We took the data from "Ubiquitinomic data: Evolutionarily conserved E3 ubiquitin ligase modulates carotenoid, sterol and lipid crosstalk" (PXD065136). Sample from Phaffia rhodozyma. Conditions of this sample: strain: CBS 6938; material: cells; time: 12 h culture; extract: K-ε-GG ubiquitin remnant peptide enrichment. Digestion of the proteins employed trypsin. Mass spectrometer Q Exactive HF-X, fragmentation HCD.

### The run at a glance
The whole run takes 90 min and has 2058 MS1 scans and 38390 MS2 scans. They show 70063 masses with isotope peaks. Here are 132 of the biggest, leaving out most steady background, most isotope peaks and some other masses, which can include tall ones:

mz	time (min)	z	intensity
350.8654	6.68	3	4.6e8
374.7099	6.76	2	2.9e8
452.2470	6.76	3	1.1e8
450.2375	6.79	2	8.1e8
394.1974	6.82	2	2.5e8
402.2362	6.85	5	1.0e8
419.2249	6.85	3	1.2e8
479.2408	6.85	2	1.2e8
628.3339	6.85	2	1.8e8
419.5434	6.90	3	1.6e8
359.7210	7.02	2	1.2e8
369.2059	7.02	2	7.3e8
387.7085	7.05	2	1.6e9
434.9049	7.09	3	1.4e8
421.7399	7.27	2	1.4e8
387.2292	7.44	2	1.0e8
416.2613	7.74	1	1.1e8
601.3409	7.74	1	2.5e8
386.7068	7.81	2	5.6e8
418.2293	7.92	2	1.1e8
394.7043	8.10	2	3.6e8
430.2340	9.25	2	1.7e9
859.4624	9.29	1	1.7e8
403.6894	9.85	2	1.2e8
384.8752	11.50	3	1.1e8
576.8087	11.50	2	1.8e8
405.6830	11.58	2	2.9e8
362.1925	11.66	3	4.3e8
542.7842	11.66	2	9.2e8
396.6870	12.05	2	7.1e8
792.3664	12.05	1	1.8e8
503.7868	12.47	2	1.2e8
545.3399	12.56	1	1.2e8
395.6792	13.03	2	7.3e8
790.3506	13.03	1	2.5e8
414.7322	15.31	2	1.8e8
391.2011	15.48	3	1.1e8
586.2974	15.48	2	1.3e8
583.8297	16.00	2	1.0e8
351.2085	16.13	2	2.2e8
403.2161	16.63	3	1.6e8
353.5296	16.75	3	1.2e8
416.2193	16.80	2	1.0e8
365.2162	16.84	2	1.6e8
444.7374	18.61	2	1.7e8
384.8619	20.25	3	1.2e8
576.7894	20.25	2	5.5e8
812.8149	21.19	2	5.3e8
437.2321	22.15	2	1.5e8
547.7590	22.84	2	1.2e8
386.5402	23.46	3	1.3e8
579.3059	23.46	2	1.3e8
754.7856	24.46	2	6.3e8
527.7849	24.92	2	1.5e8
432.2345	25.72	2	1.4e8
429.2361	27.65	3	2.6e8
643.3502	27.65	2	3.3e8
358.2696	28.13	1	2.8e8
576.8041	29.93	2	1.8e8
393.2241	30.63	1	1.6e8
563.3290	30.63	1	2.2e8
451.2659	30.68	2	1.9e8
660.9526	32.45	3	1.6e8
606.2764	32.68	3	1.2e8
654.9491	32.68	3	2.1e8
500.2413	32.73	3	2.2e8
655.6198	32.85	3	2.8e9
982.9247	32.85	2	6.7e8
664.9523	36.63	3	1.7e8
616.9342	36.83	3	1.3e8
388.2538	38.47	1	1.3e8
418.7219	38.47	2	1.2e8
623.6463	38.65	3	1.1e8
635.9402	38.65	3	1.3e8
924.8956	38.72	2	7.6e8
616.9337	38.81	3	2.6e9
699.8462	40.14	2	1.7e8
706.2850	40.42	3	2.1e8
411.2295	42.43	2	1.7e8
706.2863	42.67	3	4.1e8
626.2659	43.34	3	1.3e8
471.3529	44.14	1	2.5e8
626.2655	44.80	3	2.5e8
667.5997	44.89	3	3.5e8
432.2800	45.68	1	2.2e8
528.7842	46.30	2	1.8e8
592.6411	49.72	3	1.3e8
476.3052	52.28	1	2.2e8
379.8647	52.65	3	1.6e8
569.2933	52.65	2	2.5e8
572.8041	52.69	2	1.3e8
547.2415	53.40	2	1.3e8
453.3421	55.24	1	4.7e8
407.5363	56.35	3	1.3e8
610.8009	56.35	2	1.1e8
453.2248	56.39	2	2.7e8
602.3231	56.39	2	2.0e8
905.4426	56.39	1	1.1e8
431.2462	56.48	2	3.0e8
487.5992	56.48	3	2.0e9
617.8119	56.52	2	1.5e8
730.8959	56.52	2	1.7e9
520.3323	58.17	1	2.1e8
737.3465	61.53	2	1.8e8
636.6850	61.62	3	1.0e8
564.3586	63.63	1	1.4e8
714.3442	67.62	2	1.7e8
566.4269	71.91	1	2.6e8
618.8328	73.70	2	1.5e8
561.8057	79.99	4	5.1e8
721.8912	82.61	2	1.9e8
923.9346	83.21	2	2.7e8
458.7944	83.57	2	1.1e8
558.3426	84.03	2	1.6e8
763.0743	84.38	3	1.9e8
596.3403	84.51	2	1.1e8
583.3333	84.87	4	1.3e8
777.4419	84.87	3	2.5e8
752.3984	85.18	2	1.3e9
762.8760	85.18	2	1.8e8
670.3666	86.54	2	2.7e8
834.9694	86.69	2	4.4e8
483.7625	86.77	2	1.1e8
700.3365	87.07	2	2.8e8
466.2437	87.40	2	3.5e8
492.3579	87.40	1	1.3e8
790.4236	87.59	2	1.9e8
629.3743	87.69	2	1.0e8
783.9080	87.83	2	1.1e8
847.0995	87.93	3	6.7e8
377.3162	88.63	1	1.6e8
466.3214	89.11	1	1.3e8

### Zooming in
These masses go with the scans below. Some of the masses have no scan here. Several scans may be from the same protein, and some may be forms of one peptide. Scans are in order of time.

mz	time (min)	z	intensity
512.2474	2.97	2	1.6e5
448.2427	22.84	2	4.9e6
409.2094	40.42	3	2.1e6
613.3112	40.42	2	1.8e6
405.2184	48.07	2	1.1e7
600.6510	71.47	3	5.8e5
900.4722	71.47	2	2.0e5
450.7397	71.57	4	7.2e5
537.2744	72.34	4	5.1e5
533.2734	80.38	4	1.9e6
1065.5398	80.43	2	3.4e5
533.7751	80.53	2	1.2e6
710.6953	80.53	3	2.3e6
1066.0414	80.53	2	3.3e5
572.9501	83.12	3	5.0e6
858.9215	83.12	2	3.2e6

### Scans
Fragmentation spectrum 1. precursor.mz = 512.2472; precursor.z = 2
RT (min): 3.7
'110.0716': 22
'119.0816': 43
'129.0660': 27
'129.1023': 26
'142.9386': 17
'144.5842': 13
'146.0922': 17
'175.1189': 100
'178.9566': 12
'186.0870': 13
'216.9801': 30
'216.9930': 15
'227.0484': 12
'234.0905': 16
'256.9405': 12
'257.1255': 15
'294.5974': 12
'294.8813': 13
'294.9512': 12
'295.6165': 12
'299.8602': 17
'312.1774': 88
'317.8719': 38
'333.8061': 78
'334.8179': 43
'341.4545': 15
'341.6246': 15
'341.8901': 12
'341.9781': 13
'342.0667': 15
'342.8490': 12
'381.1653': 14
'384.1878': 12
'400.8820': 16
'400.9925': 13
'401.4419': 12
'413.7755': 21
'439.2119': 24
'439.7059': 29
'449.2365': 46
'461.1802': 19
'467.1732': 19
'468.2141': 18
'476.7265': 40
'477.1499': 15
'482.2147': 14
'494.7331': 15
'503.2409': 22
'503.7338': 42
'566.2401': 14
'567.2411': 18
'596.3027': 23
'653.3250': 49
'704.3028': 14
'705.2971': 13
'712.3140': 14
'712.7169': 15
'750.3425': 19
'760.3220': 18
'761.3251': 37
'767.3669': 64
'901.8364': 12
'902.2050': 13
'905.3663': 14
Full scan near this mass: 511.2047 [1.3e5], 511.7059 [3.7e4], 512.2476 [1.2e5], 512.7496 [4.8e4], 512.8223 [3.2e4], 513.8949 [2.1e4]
What each peak is:
- 175.1189: y1
- 312.1774: y2
- 449.2365: y3
- 596.3027: y4
- 653.3250: y5
- 767.3669: y6
- 384.1878: y6(2+)
- 476.7265: y8(2+)
- 129.0660: b2
- 257.1255: b3
- 712.3140: b7
- 750.3425: y6-NH3
- 439.7059: y7-NH3(2+)
- 468.2141: y8-NH3(2+)
- 503.2409: precursor-H2O(2+)
- 503.7338: precursor-NH3(2+)
- 186.0870: internal-GQ
- 110.0716: imm(H)
Call: AGQNGFHHR (0.99)
From: 60s ribosomal protein l3 (A0A0F7SSD0, Phaffia rhodozyma)

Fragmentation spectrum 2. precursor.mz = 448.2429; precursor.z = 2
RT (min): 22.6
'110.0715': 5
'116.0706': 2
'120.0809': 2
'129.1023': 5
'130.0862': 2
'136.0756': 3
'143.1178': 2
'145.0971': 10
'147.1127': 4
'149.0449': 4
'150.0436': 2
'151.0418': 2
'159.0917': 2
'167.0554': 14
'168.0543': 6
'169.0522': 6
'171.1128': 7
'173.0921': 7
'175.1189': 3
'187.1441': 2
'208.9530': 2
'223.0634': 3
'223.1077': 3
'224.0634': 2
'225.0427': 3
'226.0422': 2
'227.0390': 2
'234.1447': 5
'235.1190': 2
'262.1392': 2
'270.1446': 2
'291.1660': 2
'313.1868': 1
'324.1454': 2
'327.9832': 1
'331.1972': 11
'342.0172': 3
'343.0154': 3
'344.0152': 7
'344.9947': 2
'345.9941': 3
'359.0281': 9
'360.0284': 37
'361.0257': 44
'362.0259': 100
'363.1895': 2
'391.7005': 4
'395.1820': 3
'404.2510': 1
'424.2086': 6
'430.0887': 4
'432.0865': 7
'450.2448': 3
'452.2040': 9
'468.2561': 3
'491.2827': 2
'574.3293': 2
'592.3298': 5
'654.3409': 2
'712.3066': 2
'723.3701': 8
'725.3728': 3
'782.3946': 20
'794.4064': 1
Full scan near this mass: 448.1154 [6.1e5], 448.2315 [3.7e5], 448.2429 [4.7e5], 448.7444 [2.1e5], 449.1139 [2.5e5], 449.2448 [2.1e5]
What each peak is:
- 147.1127: y1
- 234.1447: y2
- 331.1972: y3
- 468.2561: y4
- 654.3409: y5
- 725.3728: y6
- 363.1895: y6(2+)
- 782.3946: y7
- 391.7005: y7(2+)
- 171.1128: b2
- 129.1023: y1-H2O
- 130.0862: y1-NH3
- 313.1868: y3-H2O
- 450.2448: y4-H2O
- 143.1178: a2
- 110.0715: imm(H)
- 159.0917: imm(W)
Call: IGAWHPSK (0.99)
From: 60s ribosomal protein l3 (A0A0F7SSD0, Phaffia rhodozyma)

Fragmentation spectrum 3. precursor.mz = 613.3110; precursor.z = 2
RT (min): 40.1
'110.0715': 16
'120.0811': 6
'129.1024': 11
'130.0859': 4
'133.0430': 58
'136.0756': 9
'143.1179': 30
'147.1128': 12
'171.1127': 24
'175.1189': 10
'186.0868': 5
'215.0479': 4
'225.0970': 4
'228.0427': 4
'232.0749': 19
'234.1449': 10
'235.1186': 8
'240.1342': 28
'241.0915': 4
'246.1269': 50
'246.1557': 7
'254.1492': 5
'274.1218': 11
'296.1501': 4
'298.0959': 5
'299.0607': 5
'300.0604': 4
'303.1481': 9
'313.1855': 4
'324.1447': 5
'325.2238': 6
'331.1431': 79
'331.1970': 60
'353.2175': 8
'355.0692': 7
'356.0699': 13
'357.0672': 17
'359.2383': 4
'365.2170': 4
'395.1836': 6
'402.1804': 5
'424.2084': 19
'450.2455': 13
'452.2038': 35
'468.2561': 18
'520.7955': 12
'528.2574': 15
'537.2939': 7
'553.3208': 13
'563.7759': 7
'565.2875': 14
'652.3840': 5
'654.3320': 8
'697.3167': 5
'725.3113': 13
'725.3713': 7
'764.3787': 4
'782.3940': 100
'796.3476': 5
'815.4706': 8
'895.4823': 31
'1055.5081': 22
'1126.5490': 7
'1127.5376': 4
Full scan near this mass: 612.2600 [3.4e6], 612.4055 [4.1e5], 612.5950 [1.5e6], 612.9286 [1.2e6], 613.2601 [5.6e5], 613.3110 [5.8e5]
Relative to scan 2, this peptide measures about 330.14 Da heavier. Recurring here: that scan's y1, y2, y3, y4, y5, y6 and y7. Moved by the same mass, divided by the ion's charge: scan 2's y6(2+) to 528.2574 (y9(2+) here).
What each peak is:
- 147.1128: y1
- 234.1449: y2
- 331.1970: y3
- 468.2561: y4
- 654.3320: y5
- 725.3713: y6
- 782.3940: y7
- 895.4823: y8
- 1055.5081: y9
- 528.2574: y9(2+)
- 1126.5490: y10
- 563.7759: y10(2+)
- 171.1127: b2
- 331.1431: b3
- 129.1024: y1-H2O
- 130.0859: y1-NH3
- 313.1855: y3-H2O
- 450.2455: y4-H2O
- 764.3787: y7-H2O
- 143.1179: a2
- 303.1481: a3
- 232.0749: internal-AC[Carbamidomethyl]
- 235.1186: internal-HP
- 246.1269: internal-C[Carbamidomethyl]I-CO
- 274.1218: internal-C[Carbamidomethyl]I
- 296.1501: internal-WH-CO
- 324.1447: internal-WH
- 395.1836: internal-AWH
- 402.1804: internal-AC[Carbamidomethyl]IG
- 452.2038: internal-GAWH
- 110.0715: imm(H)
- 133.0430: imm(C(cam))
Call: VAC[Carbamidomethyl]IGAWHPSK (0.99)
From: 60s ribosomal protein l3 (A0A0F7SSD0, Phaffia rhodozyma)

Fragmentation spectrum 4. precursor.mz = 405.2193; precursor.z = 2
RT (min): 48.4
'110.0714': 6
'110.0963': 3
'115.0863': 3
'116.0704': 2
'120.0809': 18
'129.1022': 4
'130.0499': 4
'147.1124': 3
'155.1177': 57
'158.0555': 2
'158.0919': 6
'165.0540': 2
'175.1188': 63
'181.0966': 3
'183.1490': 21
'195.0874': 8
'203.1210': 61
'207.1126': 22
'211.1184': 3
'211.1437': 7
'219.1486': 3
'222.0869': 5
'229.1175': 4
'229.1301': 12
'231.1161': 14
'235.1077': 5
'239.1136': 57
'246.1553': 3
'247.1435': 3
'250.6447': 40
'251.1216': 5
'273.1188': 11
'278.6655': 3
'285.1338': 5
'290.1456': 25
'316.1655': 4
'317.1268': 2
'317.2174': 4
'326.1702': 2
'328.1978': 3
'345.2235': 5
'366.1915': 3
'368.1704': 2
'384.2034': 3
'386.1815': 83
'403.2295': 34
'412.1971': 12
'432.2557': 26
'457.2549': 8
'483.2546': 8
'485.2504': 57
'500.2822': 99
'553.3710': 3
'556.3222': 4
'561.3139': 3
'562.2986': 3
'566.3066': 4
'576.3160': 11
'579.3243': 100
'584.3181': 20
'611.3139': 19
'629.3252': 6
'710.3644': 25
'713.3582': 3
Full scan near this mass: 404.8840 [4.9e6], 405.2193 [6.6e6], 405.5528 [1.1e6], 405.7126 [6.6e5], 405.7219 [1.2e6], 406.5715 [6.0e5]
What each peak is:
- 175.1188: y1
- 246.1553: y2
- 345.2235: y3
- 432.2557: y4
- 579.3243: y5
- 710.3644: y6
- 231.1161: b2
- 158.0919: y1-NH3
- 229.1301: y2-NH3
- 328.1978: y3-NH3
- 561.3139: y5-H2O
- 562.2986: y5-NH3
- 203.1210: a2
- 120.0809: imm(F)
Call: VMFSVAR (0.99)
From: 60s ribosomal protein l3 (A0A0F7SSD0, Phaffia rhodozyma)

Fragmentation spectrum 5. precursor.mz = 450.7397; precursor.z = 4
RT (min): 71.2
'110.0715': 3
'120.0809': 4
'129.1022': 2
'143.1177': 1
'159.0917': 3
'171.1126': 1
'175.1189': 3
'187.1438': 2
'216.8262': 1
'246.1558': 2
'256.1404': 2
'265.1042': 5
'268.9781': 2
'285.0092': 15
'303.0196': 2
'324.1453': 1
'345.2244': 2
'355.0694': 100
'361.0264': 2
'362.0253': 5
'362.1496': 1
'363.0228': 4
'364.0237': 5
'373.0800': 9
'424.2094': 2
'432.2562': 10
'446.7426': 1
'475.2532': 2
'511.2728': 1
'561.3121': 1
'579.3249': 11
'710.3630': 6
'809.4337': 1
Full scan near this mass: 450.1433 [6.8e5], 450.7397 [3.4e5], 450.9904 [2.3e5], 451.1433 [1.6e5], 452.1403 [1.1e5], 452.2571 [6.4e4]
Compared with scan 4, this peptide measures about 990.51 Da heavier. The peaks in common include scan 4's y1, y2, y3, y4, y5 and y6.
What each peak is:
- 175.1189: y1
- 246.1558: y2
- 345.2244: y3
- 432.2562: y4
- 579.3249: y5
- 710.3630: y6
- 809.4337: y7
- 171.1126: b2
- 561.3121: y5-H2O
- 143.1177: a2
- 110.0715: imm(H)
- 120.0809: imm(F)
- 159.0917: imm(W)
Call: IGAWHPSK[GG]VMFSVAR (0.99)
From: 60s ribosomal protein l3 (A0A0F7SSD0, Phaffia rhodozyma)

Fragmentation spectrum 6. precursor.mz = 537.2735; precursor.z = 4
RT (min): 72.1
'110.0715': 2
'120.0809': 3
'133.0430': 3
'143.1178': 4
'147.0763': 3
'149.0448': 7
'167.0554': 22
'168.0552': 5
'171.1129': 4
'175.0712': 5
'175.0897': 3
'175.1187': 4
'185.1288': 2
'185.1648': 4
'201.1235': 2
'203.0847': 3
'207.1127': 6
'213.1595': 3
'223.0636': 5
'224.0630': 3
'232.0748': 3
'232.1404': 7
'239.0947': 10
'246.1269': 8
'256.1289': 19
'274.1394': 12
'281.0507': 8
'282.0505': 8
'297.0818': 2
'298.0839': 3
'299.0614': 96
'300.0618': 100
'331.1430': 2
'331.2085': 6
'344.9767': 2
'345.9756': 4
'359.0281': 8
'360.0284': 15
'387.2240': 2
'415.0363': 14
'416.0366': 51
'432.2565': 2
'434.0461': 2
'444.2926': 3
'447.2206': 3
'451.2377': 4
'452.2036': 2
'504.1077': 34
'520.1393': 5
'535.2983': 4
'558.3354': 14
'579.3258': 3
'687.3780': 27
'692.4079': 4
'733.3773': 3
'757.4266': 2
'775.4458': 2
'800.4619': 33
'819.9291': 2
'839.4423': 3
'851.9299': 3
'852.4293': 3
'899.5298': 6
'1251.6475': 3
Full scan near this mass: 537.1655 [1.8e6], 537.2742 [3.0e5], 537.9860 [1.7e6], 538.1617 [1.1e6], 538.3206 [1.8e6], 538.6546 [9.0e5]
Compared with scan 5, this peptide measures about 346.14 Da heavier. Recurring here: that scan's y1, y4 and y5.
What each peak is:
- 175.1187: y1
- 432.2565: y4
- 579.3258: y5
- 1251.6475: y10
- 851.9299: y14(2+)
- 171.1129: b2
- 331.1430: b3
- 819.9291: y14-CH4SO(2+)
- 143.1178: a2
- 110.0715: imm(H)
- 120.0809: imm(F)
- 133.0430: imm(C(cam))
- 852.4293: y14(2+) iso1
Call: VAC[Carbamidomethyl]IGAWHPSK[GG]VM[Oxidation]FSVAR (0.90)
From: 60s ribosomal protein l3 (A0A0F7SSD0, Phaffia rhodozyma)

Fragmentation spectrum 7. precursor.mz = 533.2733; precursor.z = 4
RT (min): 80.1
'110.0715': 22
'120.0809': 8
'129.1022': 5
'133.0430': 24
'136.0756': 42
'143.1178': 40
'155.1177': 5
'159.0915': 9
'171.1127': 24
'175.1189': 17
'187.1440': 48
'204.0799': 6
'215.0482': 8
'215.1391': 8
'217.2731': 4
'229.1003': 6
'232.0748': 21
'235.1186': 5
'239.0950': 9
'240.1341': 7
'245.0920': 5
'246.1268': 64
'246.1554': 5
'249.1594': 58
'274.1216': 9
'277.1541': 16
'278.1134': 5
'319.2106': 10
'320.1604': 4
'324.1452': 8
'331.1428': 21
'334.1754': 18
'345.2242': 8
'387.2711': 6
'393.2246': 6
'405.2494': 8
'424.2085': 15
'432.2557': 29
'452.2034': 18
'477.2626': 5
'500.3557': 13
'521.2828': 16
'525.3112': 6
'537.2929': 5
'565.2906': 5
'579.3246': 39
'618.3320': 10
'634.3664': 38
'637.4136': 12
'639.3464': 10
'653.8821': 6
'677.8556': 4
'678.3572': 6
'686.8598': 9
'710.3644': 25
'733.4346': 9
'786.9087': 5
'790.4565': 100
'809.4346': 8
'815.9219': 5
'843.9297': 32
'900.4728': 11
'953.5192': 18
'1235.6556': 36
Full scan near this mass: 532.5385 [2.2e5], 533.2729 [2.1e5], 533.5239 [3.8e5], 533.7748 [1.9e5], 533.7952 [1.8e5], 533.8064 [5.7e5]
Against scan 6, the neutral mass is about 16.00 Da lighter. Shared peaks include scan 6's b2, b3, y1, y4 and y5. Shifted by that mass, divided by the ion's charge: that scan's y10 to 1235.6556, y14(2+) to 843.9297.
What each peak is:
- 175.1189: y1
- 246.1554: y2
- 345.2242: y3
- 432.2557: y4
- 579.3246: y5
- 710.3644: y6
- 809.4346: y7
- 1235.6556: y10
- 618.3320: y10(2+)
- 686.8598: y11(2+)
- 843.9297: y14(2+)
- 900.4728: y15(2+)
- 171.1127: b2
- 331.1428: b3
- 677.8556: y11-H2O(2+)
- 143.1178: a2
- 452.2034: internal-GAWH
- 110.0715: imm(H)
- 120.0809: imm(F)
- 133.0430: imm(C(cam))
- 159.0915: imm(W)
- 678.3572: y11-H2O(2+) iso1
Call: VAC[Carbamidomethyl]IGAWHPSK[GG]VMFSVAR (0.99)
From: 60s ribosomal protein l3 (A0A0F7SSD0, Phaffia rhodozyma)
Likely also present: LYGVIQAFR, charge 2, m/z 533.81; its peaks: b2 277.1541, b3 334.1754, y3 393.2246, y4 521.2828, y5 634.3664, y6 733.4346, y7 790.4565, y8 953.5192

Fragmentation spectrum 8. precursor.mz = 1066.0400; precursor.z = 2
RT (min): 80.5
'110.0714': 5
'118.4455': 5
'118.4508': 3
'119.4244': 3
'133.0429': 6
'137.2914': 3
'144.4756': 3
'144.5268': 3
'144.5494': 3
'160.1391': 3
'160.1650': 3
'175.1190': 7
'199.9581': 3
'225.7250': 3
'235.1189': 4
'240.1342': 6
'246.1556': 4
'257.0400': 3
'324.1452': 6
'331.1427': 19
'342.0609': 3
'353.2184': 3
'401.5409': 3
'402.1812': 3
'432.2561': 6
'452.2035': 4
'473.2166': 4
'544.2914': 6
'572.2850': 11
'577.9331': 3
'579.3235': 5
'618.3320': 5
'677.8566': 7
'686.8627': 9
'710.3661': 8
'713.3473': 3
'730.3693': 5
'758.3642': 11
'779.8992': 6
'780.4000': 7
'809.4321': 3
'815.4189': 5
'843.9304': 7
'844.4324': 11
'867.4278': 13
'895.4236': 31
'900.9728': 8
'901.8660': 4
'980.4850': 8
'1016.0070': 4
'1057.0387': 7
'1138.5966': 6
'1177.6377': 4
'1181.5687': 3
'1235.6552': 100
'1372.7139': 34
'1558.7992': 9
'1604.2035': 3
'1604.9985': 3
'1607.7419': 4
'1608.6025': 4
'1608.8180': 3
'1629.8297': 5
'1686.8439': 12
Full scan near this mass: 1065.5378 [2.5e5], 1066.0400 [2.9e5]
What each peak is:
- 175.1190: y1
- 246.1556: y2
- 432.2561: y4
- 579.3235: y5
- 710.3661: y6
- 809.4321: y7
- 1138.5966: y9
- 1235.6552: y10
- 618.3320: y10(2+)
- 1372.7139: y11
- 686.8627: y11(2+)
- 1558.7992: y12
- 779.8992: y12(2+)
- 1629.8297: y13
- 815.4189: y13(2+)
- 1686.8439: y14
- 843.9304: y14(2+)
- 980.4850: y16(2+)
- 1016.0070: y17(2+)
- 331.1427: b3
- 572.2850: b6
- 758.3642: b7
- 895.4236: b8
- 677.8566: y11-H2O(2+)
- 544.2914: a6
- 730.3693: a7
- 867.4278: a8
- 235.1189: internal-HP
- 324.1452: internal-WH
- 402.1812: internal-AC[Carbamidomethyl]IG
- 452.2035: internal-GAWH
- 110.0714: imm(H)
- 133.0429: imm(C(cam))
- 780.4000: y12(2+) iso1
- 844.4324: y14(2+) iso1
Call: VAC[Carbamidomethyl]IGAWHPSK[GG]VMFSVAR at M+1 (0.99)
From: 60s ribosomal protein l3 (A0A0F7SSD0, Phaffia rhodozyma)

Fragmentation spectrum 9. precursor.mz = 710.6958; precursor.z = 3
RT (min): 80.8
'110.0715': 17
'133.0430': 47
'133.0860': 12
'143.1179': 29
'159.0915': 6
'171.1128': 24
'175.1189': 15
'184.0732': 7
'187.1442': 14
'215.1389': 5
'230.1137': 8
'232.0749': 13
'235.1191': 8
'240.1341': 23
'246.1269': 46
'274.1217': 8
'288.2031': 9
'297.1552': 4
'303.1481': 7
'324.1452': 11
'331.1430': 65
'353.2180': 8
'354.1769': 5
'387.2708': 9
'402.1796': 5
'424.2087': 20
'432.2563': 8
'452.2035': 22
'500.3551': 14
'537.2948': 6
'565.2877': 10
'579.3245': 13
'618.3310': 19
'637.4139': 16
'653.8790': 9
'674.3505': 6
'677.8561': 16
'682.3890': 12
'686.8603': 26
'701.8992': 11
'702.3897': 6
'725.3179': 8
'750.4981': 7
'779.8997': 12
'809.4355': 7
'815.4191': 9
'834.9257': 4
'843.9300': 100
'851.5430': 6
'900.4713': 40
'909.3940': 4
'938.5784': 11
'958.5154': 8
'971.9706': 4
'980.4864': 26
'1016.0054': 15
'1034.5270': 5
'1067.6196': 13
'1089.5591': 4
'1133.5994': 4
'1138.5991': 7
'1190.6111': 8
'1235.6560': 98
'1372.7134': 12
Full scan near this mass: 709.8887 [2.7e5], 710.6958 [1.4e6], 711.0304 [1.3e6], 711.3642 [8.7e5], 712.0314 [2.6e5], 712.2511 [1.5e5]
Same neutral mass as scan 7, at another charge. Shared peaks include scan 7's y4, y5, y7, y10, y10(2+), y11(2+), y14(2+) and y15(2+).
What each peak is:
- 175.1189: y1
- 432.2563: y4
- 579.3245: y5
- 809.4355: y7
- 1138.5991: y9
- 1235.6560: y10
- 618.3310: y10(2+)
- 1372.7134: y11
- 686.8603: y11(2+)
- 779.8997: y12(2+)
- 815.4191: y13(2+)
- 843.9300: y14(2+)
- 900.4713: y15(2+)
- 980.4864: y16(2+)
- 1016.0054: y17(2+)
- 171.1128: b2
- 331.1430: b3
- 677.8561: y11-H2O(2+)
- 834.9257: y14-H2O(2+)
- 971.9706: y16-NH3(2+)
- 143.1179: a2
- 303.1481: a3
- 232.0749: internal-AC[Carbamidomethyl]
- 235.1191: internal-HP
- 246.1269: internal-C[Carbamidomethyl]I-CO
- 274.1217: internal-C[Carbamidomethyl]I
- 324.1452: internal-WH
- 402.1796: internal-AC[Carbamidomethyl]IG
- 452.2035: internal-GAWH
- 110.0715: imm(H)
- 133.0430: imm(C(cam))
- 159.0915: imm(W)
Call: VAC[Carbamidomethyl]IGAWHPSK[GG]VMFSVAR (0.99)
From: 60s ribosomal protein l3 (A0A0F7SSD0, Phaffia rhodozyma)

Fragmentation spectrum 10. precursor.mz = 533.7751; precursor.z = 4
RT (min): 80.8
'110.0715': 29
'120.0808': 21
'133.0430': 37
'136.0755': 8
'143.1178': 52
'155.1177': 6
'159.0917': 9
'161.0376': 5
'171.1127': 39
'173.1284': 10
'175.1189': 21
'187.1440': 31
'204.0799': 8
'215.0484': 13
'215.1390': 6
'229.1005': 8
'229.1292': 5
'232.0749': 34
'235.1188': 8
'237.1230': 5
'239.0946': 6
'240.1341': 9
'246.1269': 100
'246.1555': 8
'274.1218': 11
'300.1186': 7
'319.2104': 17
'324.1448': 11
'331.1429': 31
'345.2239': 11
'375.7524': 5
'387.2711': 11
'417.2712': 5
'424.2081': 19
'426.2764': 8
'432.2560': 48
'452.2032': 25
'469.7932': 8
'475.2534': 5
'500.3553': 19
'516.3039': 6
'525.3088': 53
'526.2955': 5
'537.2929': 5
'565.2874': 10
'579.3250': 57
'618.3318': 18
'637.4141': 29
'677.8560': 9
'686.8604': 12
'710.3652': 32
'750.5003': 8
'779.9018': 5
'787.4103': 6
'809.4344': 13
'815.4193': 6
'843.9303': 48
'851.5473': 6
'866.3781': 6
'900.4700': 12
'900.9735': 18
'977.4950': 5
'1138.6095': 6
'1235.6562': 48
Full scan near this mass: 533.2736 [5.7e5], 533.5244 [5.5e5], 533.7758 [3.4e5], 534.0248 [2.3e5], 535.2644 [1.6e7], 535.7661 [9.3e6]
What each peak is:
- 175.1189: y1
- 246.1555: y2
- 345.2239: y3
- 432.2560: y4
- 579.3250: y5
- 710.3652: y6
- 809.4344: y7
- 1138.6095: y9
- 1235.6562: y10
- 618.3318: y10(2+)
- 686.8604: y11(2+)
- 779.9018: y12(2+)
- 815.4193: y13(2+)
- 843.9303: y14(2+)
- 900.4700: y15(2+)
- 171.1127: b2
- 331.1429: b3
- 229.1292: y2-NH3
- 677.8560: y11-H2O(2+)
- 143.1178: a2
- 204.0799: internal-AC[Carbamidomethyl]-CO
- 232.0749: internal-AC[Carbamidomethyl]
- 235.1188: internal-HP
- 246.1269: internal-C[Carbamidomethyl]I-CO
- 274.1218: internal-C[Carbamidomethyl]I
- 324.1448: internal-WH
- 452.2032: internal-GAWH
- 526.2955: internal-PSK[GG]V
- 110.0715: imm(H)
- 120.0808: imm(F)
- 133.0430: imm(C(cam))
- 159.0917: imm(W)
- 900.9735: y15(2+) iso1
Call: VAC[Carbamidomethyl]IGAWHPSK[GG]VMFSVAR at M+2 (0.99)
From: 60s ribosomal protein l3 (A0A0F7SSD0, Phaffia rhodozyma)

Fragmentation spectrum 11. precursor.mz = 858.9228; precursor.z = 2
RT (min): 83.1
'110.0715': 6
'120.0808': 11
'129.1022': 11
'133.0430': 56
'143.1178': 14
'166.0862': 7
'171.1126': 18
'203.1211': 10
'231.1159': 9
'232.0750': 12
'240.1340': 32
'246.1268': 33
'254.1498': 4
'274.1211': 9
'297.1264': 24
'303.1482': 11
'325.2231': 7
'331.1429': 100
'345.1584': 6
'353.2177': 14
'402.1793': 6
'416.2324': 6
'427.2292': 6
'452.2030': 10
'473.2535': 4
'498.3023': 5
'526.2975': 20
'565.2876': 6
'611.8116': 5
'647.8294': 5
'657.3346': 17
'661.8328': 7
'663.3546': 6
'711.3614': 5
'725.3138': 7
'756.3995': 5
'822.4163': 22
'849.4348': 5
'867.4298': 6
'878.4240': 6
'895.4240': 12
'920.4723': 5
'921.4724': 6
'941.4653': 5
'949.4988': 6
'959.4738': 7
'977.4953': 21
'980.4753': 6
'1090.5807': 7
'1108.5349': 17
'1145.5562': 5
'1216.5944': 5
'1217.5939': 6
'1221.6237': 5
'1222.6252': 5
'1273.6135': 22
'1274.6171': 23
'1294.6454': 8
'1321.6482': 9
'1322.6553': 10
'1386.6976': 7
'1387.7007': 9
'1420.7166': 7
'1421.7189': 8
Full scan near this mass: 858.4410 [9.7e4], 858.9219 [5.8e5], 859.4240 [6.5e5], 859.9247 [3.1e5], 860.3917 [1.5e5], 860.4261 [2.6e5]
Compared with scan 7, the neutral mass is about 413.23 Da lighter. The peaks in common include that scan's b2 and b3. Moved by the same mass: scan 7's y5 to 166.0862 (y1 here), y6 to 297.1264 (y2 here), y10 to 822.4163 (y6 here).
What each peak is:
- 166.0862: y1
- 297.1264: y2
- 822.4163: y6
- 959.4738: y7
- 1145.5562: y8
- 1216.5944: y9
- 1273.6135: y10
- 1386.6976: y11
- 171.1126: b2
- 331.1429: b3
- 895.4240: b8
- 1321.6482: b11
- 1420.7166: b12
- 941.4653: y7-H2O
- 143.1178: a2
- 303.1482: a3
- 867.4298: a8
- 345.1584: internal-AC[Carbamidomethyl]I
- 402.1793: internal-AC[Carbamidomethyl]IG
- 427.2292: internal-PSK[GG]
- 452.2030: internal-GAWH
- 473.2535: internal-K[GG]VM
- 526.2975: internal-PSK[GG]V
- 657.3346: internal-PSK[GG]VM
- 110.0715: imm(H)
- 120.0808: imm(F)
- 133.0430: imm(C(cam))
- 1217.5939: y9 iso1
- 1274.6171: y10 iso1
- 1322.6553: b11 iso1
- 1387.7007: y11 iso1
- 1421.7189: b12 iso1
Call: VAC[Carbamidomethyl]IGAWHPSK[GG]VMF (0.99)
From: 60s ribosomal protein l3 (A0A0F7SSD0, Phaffia rhodozyma)

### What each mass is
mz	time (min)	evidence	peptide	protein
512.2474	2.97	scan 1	AGQNGFHHR	60s ribosomal protein l3 (A0A0F7SSD0)
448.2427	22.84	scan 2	IGAWHPSK	60s ribosomal protein l3 (A0A0F7SSD0)
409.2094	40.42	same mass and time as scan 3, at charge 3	VAC[Carbamidomethyl]IGAWHPSK	60s ribosomal protein l3 (A0A0F7SSD0)
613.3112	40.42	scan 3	VAC[Carbamidomethyl]IGAWHPSK	60s ribosomal protein l3 (A0A0F7SSD0)
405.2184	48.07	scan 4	VMFSVAR	60s ribosomal protein l3 (A0A0F7SSD0)
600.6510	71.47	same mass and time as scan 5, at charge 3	IGAWHPSK[GG]VMFSVAR	60s ribosomal protein l3 (A0A0F7SSD0)
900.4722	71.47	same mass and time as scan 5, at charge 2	IGAWHPSK[GG]VMFSVAR	60s ribosomal protein l3 (A0A0F7SSD0)
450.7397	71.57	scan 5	IGAWHPSK[GG]VMFSVAR	60s ribosomal protein l3 (A0A0F7SSD0)
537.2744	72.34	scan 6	VAC[Carbamidomethyl]IGAWHPSK[GG]VM[Oxidation]FSVAR	60s ribosomal protein l3 (A0A0F7SSD0)
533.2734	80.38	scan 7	VAC[Carbamidomethyl]IGAWHPSK[GG]VMFSVAR	60s ribosomal protein l3 (A0A0F7SSD0)
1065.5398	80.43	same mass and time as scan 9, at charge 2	VAC[Carbamidomethyl]IGAWHPSK[GG]VMFSVAR	60s ribosomal protein l3 (A0A0F7SSD0)
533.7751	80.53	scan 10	VAC[Carbamidomethyl]IGAWHPSK[GG]VMFSVAR at M+2	60s ribosomal protein l3 (A0A0F7SSD0)
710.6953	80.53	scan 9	VAC[Carbamidomethyl]IGAWHPSK[GG]VMFSVAR	60s ribosomal protein l3 (A0A0F7SSD0)
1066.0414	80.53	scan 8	VAC[Carbamidomethyl]IGAWHPSK[GG]VMFSVAR at M+1	60s ribosomal protein l3 (A0A0F7SSD0)
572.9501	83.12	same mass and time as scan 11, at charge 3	VAC[Carbamidomethyl]IGAWHPSK[GG]VMF	60s ribosomal protein l3 (A0A0F7SSD0)
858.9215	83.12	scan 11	VAC[Carbamidomethyl]IGAWHPSK[GG]VMF	60s ribosomal protein l3 (A0A0F7SSD0)

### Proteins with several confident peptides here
- Scans 1, 2, 3, 4, 5, 6, 7, 8, 9, 10 and 11: 7 peptides of 60s ribosomal protein l3 (A0A0F7SSD0, Phaffia rhodozyma). These scans cover residues 250-276 of its 388 residues.